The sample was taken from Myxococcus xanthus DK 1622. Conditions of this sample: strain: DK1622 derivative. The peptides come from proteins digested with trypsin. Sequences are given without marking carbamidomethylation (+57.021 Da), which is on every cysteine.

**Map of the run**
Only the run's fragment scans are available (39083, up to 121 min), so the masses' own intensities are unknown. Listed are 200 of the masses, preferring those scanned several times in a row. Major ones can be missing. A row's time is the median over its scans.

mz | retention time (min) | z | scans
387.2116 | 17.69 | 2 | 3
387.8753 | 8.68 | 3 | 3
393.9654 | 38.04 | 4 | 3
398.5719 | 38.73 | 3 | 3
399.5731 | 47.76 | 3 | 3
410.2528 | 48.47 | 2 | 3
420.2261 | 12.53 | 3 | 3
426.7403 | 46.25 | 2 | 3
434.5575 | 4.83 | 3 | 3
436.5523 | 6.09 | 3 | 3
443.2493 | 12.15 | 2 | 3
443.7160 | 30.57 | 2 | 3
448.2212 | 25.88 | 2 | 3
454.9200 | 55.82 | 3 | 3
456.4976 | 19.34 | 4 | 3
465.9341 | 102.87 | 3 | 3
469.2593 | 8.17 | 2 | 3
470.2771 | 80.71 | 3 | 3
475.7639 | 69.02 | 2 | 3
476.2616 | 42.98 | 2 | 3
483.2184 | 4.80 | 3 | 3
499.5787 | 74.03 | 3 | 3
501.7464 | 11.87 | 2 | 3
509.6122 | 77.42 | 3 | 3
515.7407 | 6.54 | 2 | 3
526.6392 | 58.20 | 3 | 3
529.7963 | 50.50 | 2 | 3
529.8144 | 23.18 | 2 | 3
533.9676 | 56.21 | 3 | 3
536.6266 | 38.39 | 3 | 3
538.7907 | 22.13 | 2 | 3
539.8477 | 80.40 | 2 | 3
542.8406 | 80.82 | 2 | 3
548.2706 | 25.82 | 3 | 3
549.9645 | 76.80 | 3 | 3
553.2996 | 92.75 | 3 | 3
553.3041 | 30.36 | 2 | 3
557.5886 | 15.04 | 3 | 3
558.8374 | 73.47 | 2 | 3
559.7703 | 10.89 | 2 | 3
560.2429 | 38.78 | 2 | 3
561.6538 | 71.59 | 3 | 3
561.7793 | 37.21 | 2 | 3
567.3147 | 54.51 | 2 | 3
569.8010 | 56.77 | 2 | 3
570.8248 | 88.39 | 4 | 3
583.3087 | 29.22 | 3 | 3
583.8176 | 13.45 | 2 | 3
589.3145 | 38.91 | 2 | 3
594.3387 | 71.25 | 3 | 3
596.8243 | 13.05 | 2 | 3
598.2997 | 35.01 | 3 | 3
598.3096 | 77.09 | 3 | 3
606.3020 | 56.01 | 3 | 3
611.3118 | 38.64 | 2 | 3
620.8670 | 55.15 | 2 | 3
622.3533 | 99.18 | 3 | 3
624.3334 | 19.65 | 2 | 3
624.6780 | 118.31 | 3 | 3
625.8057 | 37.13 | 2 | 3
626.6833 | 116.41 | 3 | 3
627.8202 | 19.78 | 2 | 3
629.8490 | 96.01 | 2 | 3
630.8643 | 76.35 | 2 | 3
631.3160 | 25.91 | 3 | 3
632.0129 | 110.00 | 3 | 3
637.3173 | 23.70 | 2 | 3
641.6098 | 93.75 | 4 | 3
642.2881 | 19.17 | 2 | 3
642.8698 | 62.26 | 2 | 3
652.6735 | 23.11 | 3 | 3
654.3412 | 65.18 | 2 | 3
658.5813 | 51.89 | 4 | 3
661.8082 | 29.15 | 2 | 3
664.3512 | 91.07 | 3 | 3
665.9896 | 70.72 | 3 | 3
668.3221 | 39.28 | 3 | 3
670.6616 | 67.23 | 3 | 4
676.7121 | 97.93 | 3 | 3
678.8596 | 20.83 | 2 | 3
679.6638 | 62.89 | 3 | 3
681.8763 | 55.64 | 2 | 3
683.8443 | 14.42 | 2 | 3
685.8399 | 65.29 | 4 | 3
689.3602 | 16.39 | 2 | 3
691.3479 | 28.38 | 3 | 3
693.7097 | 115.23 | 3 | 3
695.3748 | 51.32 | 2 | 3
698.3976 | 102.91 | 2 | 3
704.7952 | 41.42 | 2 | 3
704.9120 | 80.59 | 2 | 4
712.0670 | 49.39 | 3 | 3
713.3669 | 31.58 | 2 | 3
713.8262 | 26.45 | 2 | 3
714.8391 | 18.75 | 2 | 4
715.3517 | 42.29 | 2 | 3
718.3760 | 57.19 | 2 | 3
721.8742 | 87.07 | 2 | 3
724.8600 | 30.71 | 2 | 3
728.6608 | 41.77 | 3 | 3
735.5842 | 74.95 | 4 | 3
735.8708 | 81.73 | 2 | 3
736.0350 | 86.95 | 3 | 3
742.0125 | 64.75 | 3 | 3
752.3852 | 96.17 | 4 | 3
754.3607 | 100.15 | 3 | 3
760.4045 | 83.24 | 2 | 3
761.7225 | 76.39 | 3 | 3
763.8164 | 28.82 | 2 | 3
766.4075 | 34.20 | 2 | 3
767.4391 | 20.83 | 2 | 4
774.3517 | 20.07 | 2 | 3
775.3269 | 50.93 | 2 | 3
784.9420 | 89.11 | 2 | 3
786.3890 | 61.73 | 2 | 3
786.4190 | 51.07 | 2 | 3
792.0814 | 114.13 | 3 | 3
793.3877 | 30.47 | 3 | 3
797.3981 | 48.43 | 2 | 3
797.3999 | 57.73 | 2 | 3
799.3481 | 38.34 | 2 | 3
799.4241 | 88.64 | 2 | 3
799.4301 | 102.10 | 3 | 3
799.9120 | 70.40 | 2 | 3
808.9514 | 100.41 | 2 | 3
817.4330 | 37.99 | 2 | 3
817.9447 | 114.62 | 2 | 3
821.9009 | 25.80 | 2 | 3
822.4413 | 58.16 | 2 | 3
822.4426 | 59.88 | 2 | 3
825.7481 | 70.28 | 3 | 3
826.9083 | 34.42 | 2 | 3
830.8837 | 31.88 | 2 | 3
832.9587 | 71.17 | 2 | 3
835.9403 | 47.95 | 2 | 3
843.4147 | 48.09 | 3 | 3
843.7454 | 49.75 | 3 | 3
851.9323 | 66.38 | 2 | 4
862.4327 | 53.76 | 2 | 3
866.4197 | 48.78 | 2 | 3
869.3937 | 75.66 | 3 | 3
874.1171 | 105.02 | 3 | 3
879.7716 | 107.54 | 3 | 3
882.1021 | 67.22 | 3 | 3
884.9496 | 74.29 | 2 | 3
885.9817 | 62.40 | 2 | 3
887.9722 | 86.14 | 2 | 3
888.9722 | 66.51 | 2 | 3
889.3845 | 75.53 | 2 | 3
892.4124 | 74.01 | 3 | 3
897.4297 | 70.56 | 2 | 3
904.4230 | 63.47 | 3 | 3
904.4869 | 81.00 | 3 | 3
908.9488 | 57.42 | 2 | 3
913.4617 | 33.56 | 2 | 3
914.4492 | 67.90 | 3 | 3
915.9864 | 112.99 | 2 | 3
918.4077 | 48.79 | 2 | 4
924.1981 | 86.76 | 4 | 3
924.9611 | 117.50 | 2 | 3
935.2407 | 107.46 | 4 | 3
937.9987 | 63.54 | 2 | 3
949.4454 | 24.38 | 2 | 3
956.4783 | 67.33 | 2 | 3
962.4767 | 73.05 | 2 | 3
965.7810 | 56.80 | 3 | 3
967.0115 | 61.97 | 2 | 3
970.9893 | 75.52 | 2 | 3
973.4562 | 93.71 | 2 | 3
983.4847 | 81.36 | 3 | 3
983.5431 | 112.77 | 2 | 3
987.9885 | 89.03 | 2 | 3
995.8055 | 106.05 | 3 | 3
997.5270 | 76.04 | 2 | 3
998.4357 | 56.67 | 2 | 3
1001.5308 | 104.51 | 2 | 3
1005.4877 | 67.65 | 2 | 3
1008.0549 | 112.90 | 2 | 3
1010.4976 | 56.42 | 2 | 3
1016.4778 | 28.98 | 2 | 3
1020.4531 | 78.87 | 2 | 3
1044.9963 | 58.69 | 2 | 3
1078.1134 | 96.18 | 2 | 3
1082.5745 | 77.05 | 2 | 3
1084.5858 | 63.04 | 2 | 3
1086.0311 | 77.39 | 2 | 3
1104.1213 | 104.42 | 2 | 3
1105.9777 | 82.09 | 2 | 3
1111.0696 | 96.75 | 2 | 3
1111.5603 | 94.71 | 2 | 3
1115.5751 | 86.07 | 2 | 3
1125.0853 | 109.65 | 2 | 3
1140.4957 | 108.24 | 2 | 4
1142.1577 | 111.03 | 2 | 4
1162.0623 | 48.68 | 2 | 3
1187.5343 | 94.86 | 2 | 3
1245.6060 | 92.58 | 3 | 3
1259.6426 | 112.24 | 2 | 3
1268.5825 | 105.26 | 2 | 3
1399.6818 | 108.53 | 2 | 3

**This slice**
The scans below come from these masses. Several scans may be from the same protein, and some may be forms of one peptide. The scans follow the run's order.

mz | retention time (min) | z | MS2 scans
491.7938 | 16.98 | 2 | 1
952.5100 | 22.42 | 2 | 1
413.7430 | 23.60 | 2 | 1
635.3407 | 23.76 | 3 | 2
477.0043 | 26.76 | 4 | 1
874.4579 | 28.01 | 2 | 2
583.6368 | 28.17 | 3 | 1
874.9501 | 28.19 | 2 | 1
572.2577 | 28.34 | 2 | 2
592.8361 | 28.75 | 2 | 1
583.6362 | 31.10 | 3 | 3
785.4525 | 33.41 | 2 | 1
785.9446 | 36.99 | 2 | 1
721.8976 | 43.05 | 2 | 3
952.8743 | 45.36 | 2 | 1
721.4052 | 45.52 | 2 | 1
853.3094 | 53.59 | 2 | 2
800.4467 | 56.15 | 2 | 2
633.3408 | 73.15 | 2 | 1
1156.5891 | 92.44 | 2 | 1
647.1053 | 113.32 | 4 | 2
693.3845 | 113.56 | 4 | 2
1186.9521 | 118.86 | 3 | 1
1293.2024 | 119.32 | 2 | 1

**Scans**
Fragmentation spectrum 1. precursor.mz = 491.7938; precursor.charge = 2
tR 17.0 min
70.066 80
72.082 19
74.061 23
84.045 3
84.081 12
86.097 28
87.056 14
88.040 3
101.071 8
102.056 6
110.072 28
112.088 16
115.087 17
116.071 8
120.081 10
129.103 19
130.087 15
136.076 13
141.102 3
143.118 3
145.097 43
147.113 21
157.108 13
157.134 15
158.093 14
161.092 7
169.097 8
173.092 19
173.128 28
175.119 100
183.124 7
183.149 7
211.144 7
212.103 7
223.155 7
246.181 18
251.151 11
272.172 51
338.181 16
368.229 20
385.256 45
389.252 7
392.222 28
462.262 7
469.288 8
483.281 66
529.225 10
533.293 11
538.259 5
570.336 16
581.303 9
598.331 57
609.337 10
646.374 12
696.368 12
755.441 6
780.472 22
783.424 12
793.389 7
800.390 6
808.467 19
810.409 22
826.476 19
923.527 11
Peptide candidates:
#1 RALQEPLR [99%]
Protein: Chaperonin GroEL 1 (groEL1, Q1D3Y5)
Matched peaks: 175.119 = y1, 385.256 = y3, 755.441 = y6, 826.476 = y7, 469.288 = b4, 598.331 = b5, 808.467 = b7, 157.108 = y1-H2O, 158.093 = y1-NH3, 368.229 = y3-NH3, 581.303 = b5-NH3, 570.336 = a5, 780.472 = a7, 483.281 = precursor-NH3++, 183.149 = internal PL-CO, 211.144 = internal PL, 70.066 = imm(P), 84.045 = imm(E-H2O), 86.097 = imm(L/I), 101.071 = imm(Q), 102.056 = imm(E), 112.088 = imm(R-NH3)

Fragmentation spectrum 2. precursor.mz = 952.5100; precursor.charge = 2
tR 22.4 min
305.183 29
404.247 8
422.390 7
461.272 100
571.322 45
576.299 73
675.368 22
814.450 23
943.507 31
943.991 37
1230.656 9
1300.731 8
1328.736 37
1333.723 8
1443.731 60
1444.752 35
Peptide candidates:
#1 RVTVDKDNTTVVDGVGTK [90%]
Protein: Chaperonin GroEL 1 (groEL1, Q1D3Y5)
Matched peaks: 305.183 = y3, 404.247 = y4, 461.272 = y5, 576.299 = y6, 675.368 = y7, 571.322 = b5, 814.450 = b7, 1328.736 = b12, 1443.731 = b13, 1300.731 = a12, 943.507 = precursor-H2O++, 943.991 = precursor-NH3++

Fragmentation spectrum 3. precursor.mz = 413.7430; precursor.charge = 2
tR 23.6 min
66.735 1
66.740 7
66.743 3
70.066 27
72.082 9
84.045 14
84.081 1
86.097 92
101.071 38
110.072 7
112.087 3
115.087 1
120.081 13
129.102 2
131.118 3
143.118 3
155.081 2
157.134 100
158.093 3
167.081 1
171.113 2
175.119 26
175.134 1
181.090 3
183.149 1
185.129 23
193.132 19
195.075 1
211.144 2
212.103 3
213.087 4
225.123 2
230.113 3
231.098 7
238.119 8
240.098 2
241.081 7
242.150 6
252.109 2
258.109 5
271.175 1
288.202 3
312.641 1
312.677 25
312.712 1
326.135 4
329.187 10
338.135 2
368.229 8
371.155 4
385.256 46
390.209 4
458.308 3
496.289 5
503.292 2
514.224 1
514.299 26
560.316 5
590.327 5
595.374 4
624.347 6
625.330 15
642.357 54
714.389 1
Peptide candidates:
#1 ALQEPLR [99%]
Protein: Chaperonin GroEL 1 (groEL1, Q1D3Y5)
Matched peaks: 175.119 = y1, 288.202 = y2, 385.256 = y3, 514.299 = y4, 642.357 = y5, 185.129 = b2, 158.093 = y1-NH3, 271.175 = y2-NH3, 368.229 = y3-NH3, 496.289 = y4-H2O, 624.347 = y5-H2O, 625.330 = y5-NH3, 312.677 = y5-H2O++, 157.134 = a2, 183.149 = internal PL-CO, 211.144 = internal PL, 230.113 = internal QE-CO, 240.098 = internal QE-H2O, 242.150 = internal LQ, 258.109 = internal QE, 70.066 = imm(P), 84.045 = imm(E-H2O), 86.097 = imm(L/I), 101.071 = imm(Q), 112.087 = imm(R-NH3)
Likely co-fragmented peptide: LGPGLGGTR [z=2] - 171.113 = b2, 390.209 = y4, 503.292 = y5, 560.316 = y6, 714.389 = y8

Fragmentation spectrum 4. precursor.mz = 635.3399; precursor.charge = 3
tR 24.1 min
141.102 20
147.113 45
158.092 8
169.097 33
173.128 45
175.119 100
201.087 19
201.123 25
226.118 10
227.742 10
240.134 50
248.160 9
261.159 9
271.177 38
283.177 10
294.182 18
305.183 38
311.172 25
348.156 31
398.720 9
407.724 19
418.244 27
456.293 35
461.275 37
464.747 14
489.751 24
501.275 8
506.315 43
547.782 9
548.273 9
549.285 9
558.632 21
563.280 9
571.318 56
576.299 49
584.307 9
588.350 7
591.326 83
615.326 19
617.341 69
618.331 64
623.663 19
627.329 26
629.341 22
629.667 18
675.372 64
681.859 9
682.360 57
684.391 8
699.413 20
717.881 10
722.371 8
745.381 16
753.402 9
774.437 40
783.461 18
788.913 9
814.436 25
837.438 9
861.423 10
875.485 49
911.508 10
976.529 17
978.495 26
The same neutral mass as scan 2, at another charge, but 2 min later. The peaks in common include scan 2's b5, b7, y3, y5, y6 and y7.
Peptide candidates:
#1 RVTVDKDNTTVVDGVGTK [99%]
Protein: Chaperonin GroEL 1 (groEL1, Q1D3Y5)
Matched peaks: 147.113 = y1, 248.160 = y2, 305.183 = y3, 461.275 = y5, 576.299 = y6, 675.372 = y7, 774.437 = y8, 875.485 = y9, 976.529 = y10, 456.293 = b4, 571.318 = b5, 699.413 = b6, 814.436 = b7, 407.724 = b7++, 464.747 = b8++, 615.326 = b11++, 722.371 = b13++, 398.720 = b7-H2O++, 629.341 = precursor-H2O+++, 629.667 = precursor-NH3+++

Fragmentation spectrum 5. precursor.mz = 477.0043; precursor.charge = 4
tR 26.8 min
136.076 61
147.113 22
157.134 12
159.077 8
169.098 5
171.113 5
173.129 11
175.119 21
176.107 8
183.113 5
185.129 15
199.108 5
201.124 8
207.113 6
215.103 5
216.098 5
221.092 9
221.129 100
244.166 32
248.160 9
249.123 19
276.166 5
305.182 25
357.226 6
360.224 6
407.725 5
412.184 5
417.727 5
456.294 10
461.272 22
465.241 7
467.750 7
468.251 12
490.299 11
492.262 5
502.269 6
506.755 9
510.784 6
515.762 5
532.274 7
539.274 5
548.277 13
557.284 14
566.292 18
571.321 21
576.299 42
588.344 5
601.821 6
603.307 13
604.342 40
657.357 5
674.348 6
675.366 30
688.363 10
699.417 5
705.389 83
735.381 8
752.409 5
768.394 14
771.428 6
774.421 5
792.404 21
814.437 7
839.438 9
Against scan 2, the neutral mass is about 0.98 Da heavier. The peaks in common include scan 2's b5, b7, y3, y5, y6 and y7.
Peptide candidates:
#1 RVTVDKDN[Deamidated]TTVVDGVGTK [98%]
Protein: Chaperonin GroEL 1 (groEL1, Q1D3Y5)
Matched peaks: 147.113 = y1, 248.160 = y2, 305.182 = y3, 461.272 = y5, 576.299 = y6, 675.366 = y7, 357.226 = b3, 456.294 = b4, 571.321 = b5, 699.417 = b6, 814.437 = b7, 407.725 = b7++, 465.241 = b8++, 515.762 = b9++, 566.292 = b10++, 657.357 = y7-H2O, 506.755 = b9-H2O++, 557.284 = b10-H2O++, 792.404 = b15-NH3++

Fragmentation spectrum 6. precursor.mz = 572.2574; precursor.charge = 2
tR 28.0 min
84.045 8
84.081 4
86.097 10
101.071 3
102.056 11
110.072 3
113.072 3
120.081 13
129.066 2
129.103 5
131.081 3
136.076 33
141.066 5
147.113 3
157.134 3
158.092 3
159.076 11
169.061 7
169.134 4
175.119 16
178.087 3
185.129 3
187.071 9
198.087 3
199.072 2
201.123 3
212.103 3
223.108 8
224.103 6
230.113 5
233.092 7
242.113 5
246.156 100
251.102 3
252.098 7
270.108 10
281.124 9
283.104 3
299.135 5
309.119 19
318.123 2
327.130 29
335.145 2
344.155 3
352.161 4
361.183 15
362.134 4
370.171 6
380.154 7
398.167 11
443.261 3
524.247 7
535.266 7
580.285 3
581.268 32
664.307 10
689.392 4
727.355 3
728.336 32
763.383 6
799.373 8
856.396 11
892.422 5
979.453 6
Peptide candidates:
#1 EGTGAFGYN[Deamidated]AR [99%]
Protein: Chaperonin GroEL 1 (groEL1, Q1D3Y5)
Matched peaks: 175.119 = y1, 246.156 = y2, 361.183 = y3, 524.247 = y4, 581.268 = y5, 728.336 = y6, 799.373 = y7, 856.396 = y8, 187.071 = b2, 158.092 = y1-NH3, 344.155 = y3-NH3, 169.061 = b2-H2O, 270.108 = b3-H2O, 327.130 = b4-H2O, 398.167 = b5-H2O, 102.056 = a1, 159.076 = a2, 101.071 = internal GA-CO, 129.066 = internal GA, 212.103 = internal TGA-H2O, 230.113 = internal TGA, 84.045 = imm(E-H2O), 120.081 = imm(F), 136.076 = imm(Y)

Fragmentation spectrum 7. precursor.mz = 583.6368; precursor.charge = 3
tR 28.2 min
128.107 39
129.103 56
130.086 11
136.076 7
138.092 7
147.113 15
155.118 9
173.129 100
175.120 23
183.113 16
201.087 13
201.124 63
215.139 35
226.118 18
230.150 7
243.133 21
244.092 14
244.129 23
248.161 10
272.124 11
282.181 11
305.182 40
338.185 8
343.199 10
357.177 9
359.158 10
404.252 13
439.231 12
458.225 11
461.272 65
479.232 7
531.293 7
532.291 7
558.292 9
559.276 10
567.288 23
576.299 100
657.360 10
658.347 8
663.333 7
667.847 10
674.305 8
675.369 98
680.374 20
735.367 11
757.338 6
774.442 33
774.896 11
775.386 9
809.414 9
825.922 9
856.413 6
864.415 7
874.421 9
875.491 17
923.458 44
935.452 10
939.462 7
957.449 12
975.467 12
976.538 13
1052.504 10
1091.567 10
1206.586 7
Compared with scan 5, the neutral mass is about 156.10 Da lighter. The peaks in common include that scan's y1, y2, y3, y5, y6 and y7. Moved by the same mass: that scan's b3 to 201.124 (b2 here), b7 to 658.347 (b6 here).
Peptide candidates:
#1 VTVDKDN[Deamidated]TTVVDGVGTK [98%]
Protein: Chaperonin GroEL 1 (groEL1, Q1D3Y5)
Matched peaks: 147.113 = y1, 248.161 = y2, 305.182 = y3, 404.252 = y4, 461.272 = y5, 576.299 = y6, 675.369 = y7, 338.185 = y7++, 774.442 = y8, 875.491 = y9, 976.538 = y10, 1091.567 = y11, 1206.586 = y12, 667.847 = y13++, 774.896 = y15++, 201.124 = b2, 658.347 = b6, 874.421 = b8, 975.467 = b9, 129.103 = y1-H2O, 130.086 = y1-NH3, 230.150 = y2-H2O, 558.292 = y6-H2O, 559.276 = y6-NH3, 657.360 = y7-H2O, 183.113 = b2-H2O, 282.181 = b3-H2O, 856.413 = b8-H2O, 957.449 = b9-H2O, 479.232 = b9-H2O++, 173.129 = a2, 244.129 = internal DK, 272.124 = internal VDG, 343.199 = internal VDK, 359.158 = internal DKD, 458.225 = internal VDKD

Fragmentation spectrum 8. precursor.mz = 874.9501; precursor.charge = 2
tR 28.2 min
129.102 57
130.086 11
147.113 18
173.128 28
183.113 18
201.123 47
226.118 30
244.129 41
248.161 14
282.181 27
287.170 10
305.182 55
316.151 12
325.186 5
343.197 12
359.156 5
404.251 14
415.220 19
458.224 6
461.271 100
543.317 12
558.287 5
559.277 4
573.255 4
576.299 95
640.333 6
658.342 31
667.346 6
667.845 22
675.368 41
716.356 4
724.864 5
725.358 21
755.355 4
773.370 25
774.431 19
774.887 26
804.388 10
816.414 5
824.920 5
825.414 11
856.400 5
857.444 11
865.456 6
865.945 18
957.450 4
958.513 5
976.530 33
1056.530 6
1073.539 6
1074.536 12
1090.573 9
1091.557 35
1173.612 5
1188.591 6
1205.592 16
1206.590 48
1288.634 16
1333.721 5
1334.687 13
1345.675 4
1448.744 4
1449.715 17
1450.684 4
The same neutral mass as scan 7, at another charge and at about the same time. Shared peaks include scan 7's y6, y7, y8, y10, y11, y12, y13++ and y15++.
Peptide candidates:
#1 VTVDKDN[Deamidated]TTVVDGVGTK [99%]
Protein: Chaperonin GroEL 1 (groEL1, Q1D3Y5)
Matched peaks: 147.113 = y1, 248.161 = y2, 305.182 = y3, 404.251 = y4, 461.271 = y5, 576.299 = y6, 675.368 = y7, 774.431 = y8, 976.530 = y10, 1091.557 = y11, 1206.590 = y12, 1334.687 = y13, 667.845 = y13++, 1449.715 = y14, 725.358 = y14++, 774.887 = y15++, 825.414 = y16++, 201.123 = b2, 415.220 = b4, 543.317 = b5, 658.342 = b6, 773.370 = b7, 1074.536 = b10, 1173.612 = b11, 1288.634 = b12, 129.102 = y1-H2O, 130.086 = y1-NH3, 287.170 = y3-H2O, 558.287 = y6-H2O, 559.277 = y6-NH3, 958.513 = y10-H2O, 1073.539 = y11-H2O, 1188.591 = y12-H2O, 716.356 = y14-H2O++, 816.414 = y16-H2O++, 183.113 = b2-H2O, 282.181 = b3-H2O, 640.333 = b6-H2O, 755.355 = b7-H2O, 856.400 = b8-H2O, 957.450 = b9-H2O, 1056.530 = b10-H2O, 173.128 = a2, 865.945 = precursor-H2O++, 244.129 = internal DK, 316.151 = internal TVD, 343.197 = internal VDK, 359.156 = internal DKD, 458.224 = internal VDKD

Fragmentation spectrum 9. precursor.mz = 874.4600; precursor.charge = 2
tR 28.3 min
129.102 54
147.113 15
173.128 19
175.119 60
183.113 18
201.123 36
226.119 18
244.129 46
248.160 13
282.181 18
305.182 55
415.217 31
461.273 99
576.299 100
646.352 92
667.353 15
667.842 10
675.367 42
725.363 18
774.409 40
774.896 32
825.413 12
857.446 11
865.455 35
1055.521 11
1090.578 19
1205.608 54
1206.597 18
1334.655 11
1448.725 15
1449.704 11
Compared with scan 8, the neutral mass is about 0.98 Da lighter. The peaks in common include that scan's b2, b4, y1, y2, y3, y5, y6 and y7. Shifted by that mass, divided by the ion's charge: scan 8's y11 to 1090.578, y12 to 1205.608, y13++ to 667.353, y14 to 1448.725, y15++ to 774.409.
Peptide candidates:
#1 VTVDKDNTTVVDGVGTK [99%]
Protein: Chaperonin GroEL 1 (groEL1, Q1D3Y5)
Matched peaks: 147.113 = y1, 248.160 = y2, 305.182 = y3, 461.273 = y5, 576.299 = y6, 675.367 = y7, 1090.578 = y11, 1205.608 = y12, 667.353 = y13++, 1448.725 = y14, 774.409 = y15++, 201.123 = b2, 415.217 = b4, 129.102 = y1-H2O, 183.113 = b2-H2O, 282.181 = b3-H2O, 173.128 = a2, 865.455 = precursor-H2O++, 244.129 = internal DK

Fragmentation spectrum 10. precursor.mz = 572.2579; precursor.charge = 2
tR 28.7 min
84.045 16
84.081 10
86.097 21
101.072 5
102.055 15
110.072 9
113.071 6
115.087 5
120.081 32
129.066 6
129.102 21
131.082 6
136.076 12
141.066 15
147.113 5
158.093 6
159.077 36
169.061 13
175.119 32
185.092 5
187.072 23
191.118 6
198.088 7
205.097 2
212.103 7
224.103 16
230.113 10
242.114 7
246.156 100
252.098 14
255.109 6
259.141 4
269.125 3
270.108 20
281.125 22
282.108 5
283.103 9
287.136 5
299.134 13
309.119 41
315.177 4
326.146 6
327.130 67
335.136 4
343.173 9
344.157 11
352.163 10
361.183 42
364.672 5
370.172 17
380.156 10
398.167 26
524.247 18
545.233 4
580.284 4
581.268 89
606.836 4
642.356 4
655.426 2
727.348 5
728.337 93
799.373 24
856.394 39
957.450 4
The same precursor as scan 6. Shared peaks include scan 6's y1, y2, y3, y4, y5, y6, y7 and y8.
Peptide candidates:
#1 EGTGAFGYN[Deamidated]AR [98%]
Protein: Chaperonin GroEL 1 (groEL1, Q1D3Y5)
Matched peaks: 175.119 = y1, 246.156 = y2, 361.183 = y3, 524.247 = y4, 581.268 = y5, 728.337 = y6, 364.672 = y6++, 799.373 = y7, 856.394 = y8, 957.450 = y9, 187.072 = b2, 158.093 = y1-NH3, 343.173 = y3-H2O, 344.157 = y3-NH3, 169.061 = b2-H2O, 270.108 = b3-H2O, 327.130 = b4-H2O, 398.167 = b5-H2O, 545.233 = b6-H2O, 102.055 = a1, 159.077 = a2, 101.072 = internal GA-CO, 129.066 = internal GA, 205.097 = internal FG, 212.103 = internal TGA-H2O, 230.113 = internal TGA, 287.136 = internal GTGA, 84.045 = imm(E-H2O), 120.081 = imm(F), 136.076 = imm(Y)

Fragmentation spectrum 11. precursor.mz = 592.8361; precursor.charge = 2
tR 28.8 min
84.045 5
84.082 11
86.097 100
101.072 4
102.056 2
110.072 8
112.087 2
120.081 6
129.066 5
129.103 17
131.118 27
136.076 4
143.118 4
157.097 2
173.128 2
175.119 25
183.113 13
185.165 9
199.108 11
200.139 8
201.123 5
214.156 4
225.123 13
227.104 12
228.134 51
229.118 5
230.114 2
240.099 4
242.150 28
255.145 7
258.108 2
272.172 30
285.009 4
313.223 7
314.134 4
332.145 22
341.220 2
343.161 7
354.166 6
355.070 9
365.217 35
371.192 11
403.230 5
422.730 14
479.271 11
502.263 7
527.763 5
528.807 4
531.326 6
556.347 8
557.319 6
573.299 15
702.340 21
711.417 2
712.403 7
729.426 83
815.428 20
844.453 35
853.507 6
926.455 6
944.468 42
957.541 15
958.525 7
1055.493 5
Peptide candidates:
#1 AGVIDPTKVER [99%]
Protein: Chaperonin GroEL 1 (groEL1, Q1D3Y5)
Matched peaks: 175.119 = y1, 403.230 = y3, 531.326 = y4, 729.426 = y6, 365.217 = y6++, 844.453 = y7, 422.730 = y7++, 957.541 = y8, 479.271 = y8++, 528.807 = y9++, 557.319 = y10++, 129.066 = b2, 228.134 = b3, 341.220 = b4, 711.417 = y6-H2O, 712.403 = y6-NH3, 101.072 = a2, 200.139 = a3, 313.223 = a4, 129.103 = internal GV-CO, 157.097 = internal GV, 199.108 = internal PT, 201.123 = internal ID-CO, 229.118 = internal ID, 314.134 = internal DPT, 84.045 = imm(E-H2O), 84.082 = imm(K-NH3), 86.097 = imm(L/I), 102.056 = imm(E), 112.087 = imm(R-NH3)

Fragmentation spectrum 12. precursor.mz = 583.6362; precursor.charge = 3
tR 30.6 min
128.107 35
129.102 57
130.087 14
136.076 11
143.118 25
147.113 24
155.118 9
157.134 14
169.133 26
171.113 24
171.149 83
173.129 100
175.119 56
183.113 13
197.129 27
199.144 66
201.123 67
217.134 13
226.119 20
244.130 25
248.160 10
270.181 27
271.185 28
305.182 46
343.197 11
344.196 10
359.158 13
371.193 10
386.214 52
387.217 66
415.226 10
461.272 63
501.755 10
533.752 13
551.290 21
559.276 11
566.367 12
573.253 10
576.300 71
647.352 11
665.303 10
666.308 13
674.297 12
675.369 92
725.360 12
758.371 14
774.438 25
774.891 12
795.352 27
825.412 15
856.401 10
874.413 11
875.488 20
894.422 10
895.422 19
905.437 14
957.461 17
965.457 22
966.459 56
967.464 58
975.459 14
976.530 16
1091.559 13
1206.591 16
Same neutral mass as scan 8, at another charge, but 2 min later. Recurring here: that scan's y7, y8, y10, y11, y12, y14++, y15++ and y16++.
Peptide candidates:
#1 VTVDKDN[Deamidated]TTVVDGVGTK [98%]
Protein: Chaperonin GroEL 1 (groEL1, Q1D3Y5)
Matched peaks: 147.113 = y1, 248.160 = y2, 305.182 = y3, 461.272 = y5, 576.300 = y6, 675.369 = y7, 774.438 = y8, 875.488 = y9, 976.530 = y10, 1091.559 = y11, 1206.591 = y12, 725.360 = y14++, 774.891 = y15++, 825.412 = y16++, 201.123 = b2, 415.226 = b4, 874.413 = b8, 975.459 = b9, 129.102 = y1-H2O, 130.087 = y1-NH3, 559.276 = y6-NH3, 183.113 = b2-H2O, 856.401 = b8-H2O, 957.461 = b9-H2O, 173.129 = a2, 171.149 = internal VV-CO, 199.144 = internal VV, 244.130 = internal DK, 343.197 = internal VDK, 359.158 = internal DKD, 371.193 = internal VVDG

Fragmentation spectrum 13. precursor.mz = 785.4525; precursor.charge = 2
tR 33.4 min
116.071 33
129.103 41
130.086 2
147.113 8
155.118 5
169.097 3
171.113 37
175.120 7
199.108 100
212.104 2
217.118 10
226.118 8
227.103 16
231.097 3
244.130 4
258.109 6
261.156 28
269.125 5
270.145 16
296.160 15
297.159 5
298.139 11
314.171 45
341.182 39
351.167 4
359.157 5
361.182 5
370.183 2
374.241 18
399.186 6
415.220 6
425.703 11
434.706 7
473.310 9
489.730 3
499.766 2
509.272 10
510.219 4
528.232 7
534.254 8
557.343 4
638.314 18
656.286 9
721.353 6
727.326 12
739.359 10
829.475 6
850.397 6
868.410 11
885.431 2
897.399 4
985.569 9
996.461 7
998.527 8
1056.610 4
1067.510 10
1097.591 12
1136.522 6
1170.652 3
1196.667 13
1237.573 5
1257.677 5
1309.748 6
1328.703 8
Peptide candidates:
#1 KIASNAGVEGAVVINK [99%]
Protein: Chaperonin GroEL 1 (groEL1, Q1D3Y5)
Matched peaks: 147.113 = y1, 261.156 = y2, 374.241 = y3, 473.310 = y4, 829.475 = y8, 985.569 = y10, 1056.610 = y11, 1170.652 = y12, 1257.677 = y13, 1328.703 = y14, 998.527 = b11, 499.766 = b11++, 1097.591 = b12, 1196.667 = b13, 1309.748 = b14, 129.103 = y1-H2O, 130.086 = y1-NH3, 244.130 = y2-NH3

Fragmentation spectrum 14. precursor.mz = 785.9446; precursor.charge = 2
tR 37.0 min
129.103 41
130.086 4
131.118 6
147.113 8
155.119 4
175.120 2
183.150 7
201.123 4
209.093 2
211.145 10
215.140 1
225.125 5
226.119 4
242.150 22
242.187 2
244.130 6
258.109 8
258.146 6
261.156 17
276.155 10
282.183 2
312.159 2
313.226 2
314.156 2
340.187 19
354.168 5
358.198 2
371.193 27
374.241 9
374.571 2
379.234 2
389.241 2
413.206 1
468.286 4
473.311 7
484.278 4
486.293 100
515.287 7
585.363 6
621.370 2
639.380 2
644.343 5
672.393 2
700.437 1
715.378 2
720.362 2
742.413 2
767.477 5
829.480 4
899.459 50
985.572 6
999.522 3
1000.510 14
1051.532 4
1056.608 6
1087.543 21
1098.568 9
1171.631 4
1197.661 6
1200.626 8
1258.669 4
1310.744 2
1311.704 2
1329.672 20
Relative to scan 13, this peptide measures about 0.98 Da heavier. The peaks in common include that scan's y1, y2, y3, y4, y8, y10 and y11. Moved by the same mass: scan 13's b11 to 999.522, b12 to 1098.568, b13 to 1197.661, b14 to 1310.744, y12 to 1171.631.
Peptide candidates:
#1 KIASN[Deamidated]AGVEGAVVINK [99%]
Protein: Chaperonin GroEL 1 (groEL1, Q1D3Y5)
Matched peaks: 147.113 = y1, 261.156 = y2, 374.241 = y3, 473.311 = y4, 700.437 = y7, 829.480 = y8, 985.572 = y10, 1056.608 = y11, 1171.631 = y12, 1258.669 = y13, 242.187 = b2, 313.226 = b3, 515.287 = b5, 742.413 = b8, 999.522 = b11, 1098.568 = b12, 1197.661 = b13, 1310.744 = b14, 129.103 = y1-H2O, 130.086 = y1-NH3, 244.130 = y2-NH3, 484.278 = y10-H2O++, 1311.704 = y14-H2O, 258.109 = internal EGA

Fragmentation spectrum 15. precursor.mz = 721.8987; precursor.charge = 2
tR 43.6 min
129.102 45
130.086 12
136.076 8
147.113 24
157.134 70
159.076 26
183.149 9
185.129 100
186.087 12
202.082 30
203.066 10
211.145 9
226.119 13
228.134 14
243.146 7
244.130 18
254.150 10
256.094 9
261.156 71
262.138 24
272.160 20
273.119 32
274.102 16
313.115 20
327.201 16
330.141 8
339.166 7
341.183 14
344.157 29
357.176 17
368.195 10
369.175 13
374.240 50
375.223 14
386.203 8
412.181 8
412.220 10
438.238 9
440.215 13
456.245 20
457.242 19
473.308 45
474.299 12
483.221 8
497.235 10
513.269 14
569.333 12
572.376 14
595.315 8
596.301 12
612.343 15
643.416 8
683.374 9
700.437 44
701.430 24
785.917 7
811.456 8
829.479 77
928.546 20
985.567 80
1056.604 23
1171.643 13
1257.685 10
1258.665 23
Peptide candidates:
#1 IASNAGVEGAVVINK picked at isotope +1 [75%]
#2 IASN[Deamidated]AGVEGAVVINK [10%]
Deamidation and a 13C precursor both add about 1 Da.
Protein: Chaperonin GroEL 1 (groEL1, Q1D3Y5)
Matched peaks (top candidate): 147.113 = y1, 261.156 = y2, 374.240 = y3, 473.308 = y4, 572.376 = y5, 643.416 = y6, 700.437 = y7, 829.479 = y8, 928.546 = y9, 985.567 = y10, 1056.604 = y11, 1257.685 = y13, 185.129 = b2, 272.160 = b3, 386.203 = b4, 457.242 = b5, 129.102 = y1-H2O, 130.086 = y1-NH3, 243.146 = y2-H2O, 244.130 = y2-NH3, 254.150 = b3-H2O, 368.195 = b4-H2O, 369.175 = b4-NH3, 440.215 = b5-NH3, 497.235 = b6-NH3, 595.315 = b7-H2O, 596.301 = b7-NH3, 157.134 = a2, 159.076 = internal AS, 186.087 = internal NA, 202.082 = internal SN, 228.134 = internal IN, 273.119 = internal ASN, 327.201 = internal VIN, 330.141 = internal SNAG, 344.157 = internal ASNA, 357.176 = internal AGVE

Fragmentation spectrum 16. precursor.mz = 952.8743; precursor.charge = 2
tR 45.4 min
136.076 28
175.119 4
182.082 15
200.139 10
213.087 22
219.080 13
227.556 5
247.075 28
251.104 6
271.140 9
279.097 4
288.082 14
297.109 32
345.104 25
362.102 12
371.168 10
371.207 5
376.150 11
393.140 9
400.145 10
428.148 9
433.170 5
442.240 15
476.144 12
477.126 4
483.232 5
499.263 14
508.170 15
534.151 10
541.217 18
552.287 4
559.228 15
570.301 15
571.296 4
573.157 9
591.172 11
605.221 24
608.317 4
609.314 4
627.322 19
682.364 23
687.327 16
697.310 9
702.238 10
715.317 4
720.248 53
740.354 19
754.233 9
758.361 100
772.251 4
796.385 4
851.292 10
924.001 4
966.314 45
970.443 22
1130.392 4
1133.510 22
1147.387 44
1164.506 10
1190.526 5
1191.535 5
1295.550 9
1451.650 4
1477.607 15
Peptide candidates:
#1 AKGGGAGAGMPDYGGDDMDY [99%]
Protein: Chaperonin GroEL 1 (groEL1, Q1D3Y5)
Matched peaks: 182.082 = y1, 297.109 = y2, 428.148 = y3, 772.251 = y7, 1147.387 = y10, 200.139 = b2, 371.207 = b5, 442.240 = b6, 499.263 = b7, 570.301 = b8, 627.322 = b9, 758.361 = b10, 970.443 = b12, 1133.510 = b13, 1190.526 = b14, 1477.607 = b17, 279.097 = y2-H2O, 754.233 = y7-H2O, 552.287 = b8-H2O, 609.314 = b9-H2O, 740.354 = b10-H2O, 371.168 = b10-NH3++, 213.087 = internal PD, 219.080 = internal DM-CO, 247.075 = internal DM, 288.082 = internal GDD, 345.104 = internal GGDD, 362.102 = internal DDM, 376.150 = internal PDY, 393.140 = internal DYGG, 433.170 = internal PDYG, 477.126 = internal DDMD, 605.221 = internal PDYGGD, 136.076 = imm(Y), 1191.535 = b14 isotope

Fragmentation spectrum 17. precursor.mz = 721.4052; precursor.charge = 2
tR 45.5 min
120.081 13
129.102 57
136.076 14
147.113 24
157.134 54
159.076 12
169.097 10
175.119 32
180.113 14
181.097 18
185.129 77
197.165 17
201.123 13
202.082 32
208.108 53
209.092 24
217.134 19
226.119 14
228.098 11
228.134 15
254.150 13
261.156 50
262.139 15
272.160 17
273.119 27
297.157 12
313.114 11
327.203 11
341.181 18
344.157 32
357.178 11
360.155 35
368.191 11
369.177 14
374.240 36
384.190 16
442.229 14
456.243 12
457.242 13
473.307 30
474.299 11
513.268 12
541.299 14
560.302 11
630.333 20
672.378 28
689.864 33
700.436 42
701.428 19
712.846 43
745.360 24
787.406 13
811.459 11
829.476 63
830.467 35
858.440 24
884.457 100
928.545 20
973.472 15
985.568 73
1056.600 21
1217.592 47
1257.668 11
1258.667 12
Against scan 13, the neutral mass is about 128.09 Da lighter. Recurring here: that scan's y1, y2, y3, y4, y8, y10, y11 and y13.
Peptide candidates:
#1 IASNAGVEGAVVINK [99%]
Protein: Chaperonin GroEL 1 (groEL1, Q1D3Y5)
Matched peaks: 147.113 = y1, 261.156 = y2, 374.240 = y3, 473.307 = y4, 700.436 = y7, 829.476 = y8, 928.545 = y9, 985.568 = y10, 1056.600 = y11, 1257.668 = y13, 185.129 = b2, 272.160 = b3, 457.242 = b5, 129.102 = y1-H2O, 811.459 = y8-H2O, 254.150 = b3-H2O, 368.191 = b4-H2O, 369.177 = b4-NH3, 157.134 = a2, 228.134 = internal AGV, 273.119 = internal ASN, 327.203 = internal VIN, 344.157 = internal ASNA, 357.178 = internal AGVE, 1258.667 = y13 isotope
Likely co-fragmented peptide: QPPFDLDAQQQR [z=2] - 175.119 = y1, 226.119 = b2, 630.333 = y5, 745.360 = y6, 858.440 = y7, 973.472 = y8, 1217.592 = y10

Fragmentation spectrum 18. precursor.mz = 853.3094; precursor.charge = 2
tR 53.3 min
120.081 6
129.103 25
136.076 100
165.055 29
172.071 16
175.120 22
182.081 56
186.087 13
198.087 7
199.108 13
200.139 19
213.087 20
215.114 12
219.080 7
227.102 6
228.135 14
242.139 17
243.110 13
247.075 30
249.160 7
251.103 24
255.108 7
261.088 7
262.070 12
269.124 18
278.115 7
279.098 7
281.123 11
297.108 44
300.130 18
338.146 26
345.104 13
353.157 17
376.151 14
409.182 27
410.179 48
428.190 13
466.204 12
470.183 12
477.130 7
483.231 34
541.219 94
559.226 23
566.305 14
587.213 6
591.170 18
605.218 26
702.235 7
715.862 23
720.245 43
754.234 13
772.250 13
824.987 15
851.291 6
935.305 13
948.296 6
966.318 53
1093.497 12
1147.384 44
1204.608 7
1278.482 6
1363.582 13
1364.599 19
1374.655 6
Against scan 16, the neutral mass is about 199.13 Da lighter. Recurring here: that scan's y1, y2, y7 and y10. Moved by the same mass: scan 16's b5 to 172.071 (b3 here), b6 to 243.110 (b4 here), b7 to 300.130 (b5 here), b9 to 428.190 (b7 here), b10 to 559.226 (b8 here).
Peptide candidates:
#1 GGGAGAGMPDYGGDDMDY [99%]
Protein: Chaperonin GroEL 1 (groEL1, Q1D3Y5)
Matched peaks: 182.081 = y1, 297.108 = y2, 772.250 = y7, 935.305 = y8, 1147.384 = y10, 172.071 = b3, 243.110 = b4, 300.130 = b5, 428.190 = b7, 559.226 = b8, 1278.482 = b15, 279.098 = y2-H2O, 754.234 = y7-H2O, 353.157 = b6-H2O, 410.179 = b7-H2O, 541.219 = b8-H2O, 215.114 = a4, 186.087 = internal GGA, 213.087 = internal PD, 219.080 = internal DM-CO, 247.075 = internal DM, 278.115 = internal YGG, 345.104 = internal GGDD, 376.151 = internal PDY, 477.130 = internal DDMD, 605.218 = internal PDYGGD, 136.076 = imm(Y)

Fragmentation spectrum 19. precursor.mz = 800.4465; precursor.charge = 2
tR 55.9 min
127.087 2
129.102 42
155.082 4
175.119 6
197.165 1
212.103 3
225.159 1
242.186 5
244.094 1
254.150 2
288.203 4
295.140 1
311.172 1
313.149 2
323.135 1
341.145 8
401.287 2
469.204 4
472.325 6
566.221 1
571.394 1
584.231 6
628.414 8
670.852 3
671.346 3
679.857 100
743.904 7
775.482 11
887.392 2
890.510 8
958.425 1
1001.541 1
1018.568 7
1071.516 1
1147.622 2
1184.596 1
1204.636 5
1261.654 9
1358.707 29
Peptide candidates:
#1 LKPGGEQDFGVAIIR [99%]
Protein: Chaperonin GroEL 1 (groEL1, Q1D3Y5)
Matched peaks: 175.119 = y1, 288.203 = y2, 401.287 = y3, 472.325 = y4, 571.394 = y5, 628.414 = y6, 775.482 = y7, 890.510 = y8, 1018.568 = y9, 1147.622 = y10, 1204.636 = y11, 1261.654 = y12, 1358.707 = y13, 679.857 = y13++, 743.904 = y14++, 242.186 = b2, 1001.541 = y9-NH3, 670.852 = y13-H2O++, 671.346 = y13-NH3++, 225.159 = b2-NH3, 127.087 = internal PG-CO, 155.082 = internal PG, 212.103 = internal PGG, 244.094 = internal QD, 341.145 = internal PGGE, 469.204 = internal PGGEQ, 584.231 = internal PGGEQD

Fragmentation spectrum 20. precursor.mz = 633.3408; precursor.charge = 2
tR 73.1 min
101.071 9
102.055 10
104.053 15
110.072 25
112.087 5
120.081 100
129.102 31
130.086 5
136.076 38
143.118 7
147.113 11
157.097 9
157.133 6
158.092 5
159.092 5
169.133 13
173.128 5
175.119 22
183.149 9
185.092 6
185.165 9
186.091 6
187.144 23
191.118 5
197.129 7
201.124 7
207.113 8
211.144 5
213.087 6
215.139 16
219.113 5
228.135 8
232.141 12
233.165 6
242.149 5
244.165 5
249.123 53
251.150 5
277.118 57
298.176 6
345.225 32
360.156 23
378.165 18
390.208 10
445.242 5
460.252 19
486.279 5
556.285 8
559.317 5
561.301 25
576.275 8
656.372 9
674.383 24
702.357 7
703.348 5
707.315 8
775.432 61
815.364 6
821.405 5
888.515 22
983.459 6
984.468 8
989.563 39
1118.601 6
Peptide candidates:
#1 FETLTLTDLGR [99%]
Protein: Chaperonin GroEL 1 (groEL1, Q1D3Y5)
Matched peaks: 175.119 = y1, 232.141 = y2, 345.225 = y3, 460.252 = y4, 561.301 = y5, 674.383 = y6, 775.432 = y7, 888.515 = y8, 989.563 = y9, 1118.601 = y10, 277.118 = b2, 378.165 = b3, 158.092 = y1-NH3, 656.372 = y6-H2O, 486.279 = y9-H2O++, 360.156 = b3-H2O, 249.123 = a2, 187.144 = internal TL-CO, 197.129 = internal TL-H2O, 215.139 = internal TL, 102.055 = imm(E), 112.087 = imm(R-NH3), 120.081 = imm(F)
Likely co-fragmented peptide: KQPSFNPIYIMADSGAR [z=3] - 390.208 = y4, 576.275 = y6, 702.357 = b6, 707.315 = y7, 983.459 = y9

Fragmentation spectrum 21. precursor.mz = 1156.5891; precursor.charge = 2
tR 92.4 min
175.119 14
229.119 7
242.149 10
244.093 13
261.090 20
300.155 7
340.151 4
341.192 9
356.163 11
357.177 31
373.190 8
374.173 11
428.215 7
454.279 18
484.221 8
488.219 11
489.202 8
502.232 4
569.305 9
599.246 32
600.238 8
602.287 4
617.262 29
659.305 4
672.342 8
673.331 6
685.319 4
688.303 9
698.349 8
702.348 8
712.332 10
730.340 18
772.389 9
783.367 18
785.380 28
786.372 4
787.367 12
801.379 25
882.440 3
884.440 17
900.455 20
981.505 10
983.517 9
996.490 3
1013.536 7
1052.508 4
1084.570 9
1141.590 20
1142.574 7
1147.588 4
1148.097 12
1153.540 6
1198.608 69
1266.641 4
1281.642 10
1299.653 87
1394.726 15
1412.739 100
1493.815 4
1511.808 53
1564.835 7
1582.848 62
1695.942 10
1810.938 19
Peptide candidates:
#1 EMLQDIAVLTGGTVVSEDLGHK [99%]
Protein: Chaperonin GroEL 1 (groEL1, Q1D3Y5)
Matched peaks: 341.192 = y3, 454.279 = y4, 569.305 = y5, 698.349 = y6, 785.380 = y7, 884.440 = y8, 983.517 = y9, 1084.570 = y10, 1141.590 = y11, 1198.608 = y12, 1299.653 = y13, 1412.739 = y14, 1511.808 = y15, 1582.848 = y16, 1695.942 = y17, 1810.938 = y18, 261.090 = b2, 374.173 = b3, 502.232 = b4, 617.262 = b5, 730.340 = b6, 801.379 = b7, 900.455 = b8, 1013.536 = b9, 1281.642 = y13-H2O, 1394.726 = y14-H2O, 1493.815 = y15-H2O, 1564.835 = y16-H2O, 356.163 = b3-H2O, 484.221 = b4-H2O, 599.246 = b5-H2O, 600.238 = b5-NH3, 712.332 = b6-H2O, 783.367 = b7-H2O, 882.440 = b8-H2O, 702.348 = a6, 1147.588 = precursor-H2O++, 1148.097 = precursor-NH3++, 229.119 = internal DI, 242.149 = internal LQ, 244.093 = internal QD, 300.155 = internal DIA, 357.177 = internal LQD, 373.190 = internal MLQ, 428.215 = internal QDIA, 488.219 = internal MLQD

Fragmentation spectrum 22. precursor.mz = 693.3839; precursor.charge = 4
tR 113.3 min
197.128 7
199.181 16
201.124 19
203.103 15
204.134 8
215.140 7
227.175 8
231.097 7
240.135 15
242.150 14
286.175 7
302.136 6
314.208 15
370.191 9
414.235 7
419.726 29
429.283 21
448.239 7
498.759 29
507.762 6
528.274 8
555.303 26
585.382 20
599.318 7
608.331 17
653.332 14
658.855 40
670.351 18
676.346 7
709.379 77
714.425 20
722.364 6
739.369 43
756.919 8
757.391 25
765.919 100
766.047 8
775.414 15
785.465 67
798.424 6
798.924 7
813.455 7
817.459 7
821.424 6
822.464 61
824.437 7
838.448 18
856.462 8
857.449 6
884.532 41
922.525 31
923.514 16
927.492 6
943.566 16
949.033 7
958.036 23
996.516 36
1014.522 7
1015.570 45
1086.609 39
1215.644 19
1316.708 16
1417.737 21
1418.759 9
Peptide candidates:
#1 TALQNAASVASLLLTTEAMVAERPKGK [99%]
Protein: Chaperonin GroEL 1 (groEL1, Q1D3Y5)
Matched peaks: 204.134 = y2, 429.283 = y4, 585.382 = y5, 714.425 = y6, 785.465 = y7, 884.532 = y8, 1015.570 = y9, 1086.609 = y10, 1215.644 = y11, 608.331 = y11++, 1316.708 = y12, 658.855 = y12++, 1417.737 = y13, 709.379 = y13++, 765.919 = y14++, 822.464 = y15++, 922.525 = y17++, 958.036 = y18++, 286.175 = b3, 414.235 = b4, 528.274 = b5, 599.318 = b6, 670.351 = b7, 757.391 = b8, 856.462 = b9, 927.492 = b10, 1014.522 = b11, 756.919 = y14-H2O++, 813.455 = y15-H2O++, 949.033 = y18-H2O++, 653.332 = b7-NH3, 739.369 = b8-H2O, 838.448 = b9-H2O, 996.516 = b11-H2O, 197.128 = internal LT-H2O, 199.181 = internal LL-CO, 201.124 = internal SL, 203.103 = internal TT, 215.140 = internal LT, 227.175 = internal LL, 231.097 = internal TE, 242.150 = internal LQ, 302.136 = internal TEA, 314.208 = internal SLL

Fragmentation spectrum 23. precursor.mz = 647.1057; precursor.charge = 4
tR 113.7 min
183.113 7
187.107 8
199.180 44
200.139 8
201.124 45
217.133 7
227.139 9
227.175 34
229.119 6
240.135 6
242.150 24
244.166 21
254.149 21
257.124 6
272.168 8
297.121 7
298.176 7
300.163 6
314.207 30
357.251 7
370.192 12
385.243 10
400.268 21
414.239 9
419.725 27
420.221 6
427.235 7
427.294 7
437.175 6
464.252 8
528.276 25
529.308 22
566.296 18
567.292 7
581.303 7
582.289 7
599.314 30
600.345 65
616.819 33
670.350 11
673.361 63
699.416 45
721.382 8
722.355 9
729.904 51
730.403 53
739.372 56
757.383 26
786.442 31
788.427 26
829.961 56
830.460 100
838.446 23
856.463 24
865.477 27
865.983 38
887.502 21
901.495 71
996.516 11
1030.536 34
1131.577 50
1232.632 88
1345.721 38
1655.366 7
Against scan 22, the neutral mass is about 185.11 Da lighter. The peaks in common include scan 22's b4, b5, b6, b7, b8 and b9. Shifted by that mass: scan 22's y4 to 244.166 (y2 here), y5 to 400.268 (y3 here), y6 to 529.308 (y4 here), y7 to 600.345 (y5 here), y8 to 699.416 (y6 here).
Peptide candidates:
#1 TALQNAASVASLLLTTEAMVAERPK [99%]
Protein: Chaperonin GroEL 1 (groEL1, Q1D3Y5)
Matched peaks: 244.166 = y2, 400.268 = y3, 529.308 = y4, 600.345 = y5, 699.416 = y6, 830.460 = y7, 901.495 = y8, 1030.536 = y9, 1131.577 = y10, 566.296 = y10++, 1232.632 = y11, 616.819 = y11++, 1345.721 = y12, 673.361 = y12++, 729.904 = y13++, 786.442 = y14++, 829.961 = y15++, 865.477 = y16++, 414.239 = b4, 528.276 = b5, 599.314 = b6, 670.350 = b7, 757.383 = b8, 856.463 = b9, 227.139 = y2-NH3, 721.382 = y13-NH3++, 581.303 = b6-H2O, 582.289 = b6-NH3, 739.372 = b8-H2O, 838.446 = b9-H2O, 996.516 = b11-H2O, 183.113 = internal SL-H2O, 187.107 = internal SV, 199.180 = internal LL-CO, 201.124 = internal SL, 227.175 = internal LL, 242.150 = internal LQ, 257.124 = internal NAA, 314.207 = internal SLL, 385.243 = internal ASLL, 427.294 = internal SLLL, 730.403 = y13++ isotope, 865.983 = y16++ isotope

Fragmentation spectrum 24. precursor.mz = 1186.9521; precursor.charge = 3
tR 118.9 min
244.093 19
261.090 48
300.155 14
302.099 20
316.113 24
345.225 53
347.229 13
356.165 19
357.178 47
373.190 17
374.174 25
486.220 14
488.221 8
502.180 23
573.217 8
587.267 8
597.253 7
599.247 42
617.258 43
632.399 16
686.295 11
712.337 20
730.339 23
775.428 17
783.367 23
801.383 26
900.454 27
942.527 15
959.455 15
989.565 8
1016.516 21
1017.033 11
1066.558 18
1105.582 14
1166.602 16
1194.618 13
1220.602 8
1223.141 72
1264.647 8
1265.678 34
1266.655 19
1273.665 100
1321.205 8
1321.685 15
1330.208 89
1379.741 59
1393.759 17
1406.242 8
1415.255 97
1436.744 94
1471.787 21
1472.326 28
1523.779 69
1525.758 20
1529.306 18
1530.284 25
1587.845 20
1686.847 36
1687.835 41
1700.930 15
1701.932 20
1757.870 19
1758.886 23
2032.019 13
Against scan 21, the neutral mass is about 1246.67 Da heavier. Shared peaks include scan 21's b2, b3, b5, b6, b7 and b8. Shifted by that mass: that scan's y3 to 1587.845 (y14 here), y4 to 1700.930 (y15 here), y7 to 2032.019 (y18 here).
Peptide candidates:
#1 EMLQDIAVLTGGTVVSEDLGHKFETLTLTDLGR [99%]
Protein: Chaperonin GroEL 1 (groEL1, Q1D3Y5)
Matched peaks: 345.225 = y3, 775.428 = y7, 989.565 = y9, 1265.678 = y11, 1393.759 = y12, 1587.845 = y14, 1700.930 = y15, 2032.019 = y18, 1016.516 = y18++, 1194.618 = y22++, 1223.141 = y23++, 1273.665 = y24++, 1330.208 = y25++, 1379.741 = y26++, 1415.255 = y27++, 1471.787 = y28++, 1529.306 = y29++, 261.090 = b2, 374.174 = b3, 617.258 = b5, 730.339 = b6, 801.383 = b7, 900.454 = b8, 1264.647 = y24-H2O++, 1321.205 = y25-H2O++, 1321.685 = y25-NH3++, 1406.242 = y27-H2O++, 356.165 = b3-H2O, 599.247 = b5-H2O, 712.337 = b6-H2O, 783.367 = b7-H2O, 244.093 = internal QD, 300.155 = internal DIA, 357.178 = internal LQD, 373.190 = internal MLQ, 1701.932 = y15 isotope

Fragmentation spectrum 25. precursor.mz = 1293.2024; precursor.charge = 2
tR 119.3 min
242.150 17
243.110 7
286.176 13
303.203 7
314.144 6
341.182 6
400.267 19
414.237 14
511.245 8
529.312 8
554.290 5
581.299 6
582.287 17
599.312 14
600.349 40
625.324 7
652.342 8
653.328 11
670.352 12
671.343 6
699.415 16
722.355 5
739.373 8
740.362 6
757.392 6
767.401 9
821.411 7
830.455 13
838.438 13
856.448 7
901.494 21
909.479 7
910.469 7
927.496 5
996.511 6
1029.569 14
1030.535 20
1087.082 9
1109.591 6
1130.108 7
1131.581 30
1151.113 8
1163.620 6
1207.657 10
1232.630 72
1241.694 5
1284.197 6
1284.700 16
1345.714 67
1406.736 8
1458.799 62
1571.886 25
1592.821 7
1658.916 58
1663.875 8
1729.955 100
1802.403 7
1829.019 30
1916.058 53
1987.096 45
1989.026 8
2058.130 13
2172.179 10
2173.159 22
The same neutral mass as scan 23, in a different charge state, but 6 min later. Shared peaks include scan 23's y5, y6, y7, y8, y9, y10, y11 and y12.
Peptide candidates:
#1 TALQNAASVASLLLTTEAMVAERPK [99%]
Protein: Chaperonin GroEL 1 (groEL1, Q1D3Y5)
Matched peaks: 400.267 = y3, 529.312 = y4, 600.349 = y5, 699.415 = y6, 830.455 = y7, 901.494 = y8, 1030.535 = y9, 1131.581 = y10, 1232.630 = y11, 1345.714 = y12, 1458.799 = y13, 1571.886 = y14, 1658.916 = y15, 1729.955 = y16, 1829.019 = y17, 1916.058 = y18, 1987.096 = y19, 2058.130 = y20, 1029.569 = y20++, 2172.179 = y21, 286.176 = b3, 414.237 = b4, 599.312 = b6, 670.352 = b7, 757.392 = b8, 856.448 = b9, 927.496 = b10, 581.299 = b6-H2O, 582.287 = b6-NH3, 652.342 = b7-H2O, 653.328 = b7-NH3, 739.373 = b8-H2O, 740.362 = b8-NH3, 838.438 = b9-H2O, 909.479 = b10-H2O, 910.469 = b10-NH3, 996.511 = b11-H2O, 1109.591 = b12-H2O, 1284.197 = precursor-H2O++, 1284.700 = precursor-NH3++, 242.150 = internal LQ, 243.110 = internal QN, 314.144 = internal QNA

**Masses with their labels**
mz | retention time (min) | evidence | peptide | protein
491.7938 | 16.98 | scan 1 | RALQEPLR | groEL1
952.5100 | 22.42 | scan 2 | RVTVDKDNTTVVDGVGTK | groEL1
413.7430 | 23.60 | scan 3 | ALQEPLR | groEL1
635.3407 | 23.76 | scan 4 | RVTVDKDNTTVVDGVGTK | groEL1
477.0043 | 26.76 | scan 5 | RVTVDKDN[Deamidated]TTVVDGVGTK | groEL1
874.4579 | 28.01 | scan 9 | VTVDKDNTTVVDGVGTK | groEL1
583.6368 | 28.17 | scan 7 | VTVDKDN[Deamidated]TTVVDGVGTK | groEL1
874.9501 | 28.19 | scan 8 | VTVDKDN[Deamidated]TTVVDGVGTK | groEL1
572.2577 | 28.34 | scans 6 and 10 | EGTGAFGYN[Deamidated]AR | groEL1
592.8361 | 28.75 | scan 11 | AGVIDPTKVER | groEL1
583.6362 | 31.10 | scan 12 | VTVDKDN[Deamidated]TTVVDGVGTK | groEL1
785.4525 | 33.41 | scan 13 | KIASNAGVEGAVVINK | groEL1
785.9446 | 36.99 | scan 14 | KIASN[Deamidated]AGVEGAVVINK | groEL1
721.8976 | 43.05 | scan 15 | IASNAGVEGAVVINK picked at isotope +1 (uncertain) | groEL1
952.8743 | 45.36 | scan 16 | AKGGGAGAGMPDYGGDDMDY | groEL1
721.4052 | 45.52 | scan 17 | IASNAGVEGAVVINK | groEL1
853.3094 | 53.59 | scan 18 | GGGAGAGMPDYGGDDMDY | groEL1
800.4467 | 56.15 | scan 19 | LKPGGEQDFGVAIIR | groEL1
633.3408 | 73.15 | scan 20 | FETLTLTDLGR | groEL1
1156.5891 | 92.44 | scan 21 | EMLQDIAVLTGGTVVSEDLGHK | groEL1
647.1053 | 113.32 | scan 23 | TALQNAASVASLLLTTEAMVAERPK | groEL1
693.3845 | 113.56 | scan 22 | TALQNAASVASLLLTTEAMVAERPKGK | groEL1
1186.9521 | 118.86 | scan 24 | EMLQDIAVLTGGTVVSEDLGHKFETLTLTDLGR | groEL1
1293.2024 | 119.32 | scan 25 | TALQNAASVASLLLTTEAMVAERPK | groEL1

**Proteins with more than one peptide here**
- Scans 1, 2, 3, 4, 5, 6, 7, 8, 9, 10, 11, 12, 13, 14, 15, 16, 17, 18, 19, 20, 21, 22, 23, 24 and 25: 16 peptides of Chaperonin GroEL 1 (groEL1, Q1D3Y5). These scans cover residues 287-319, 322-339, 429-467, 470-480 and 490-547 of its 547 residues.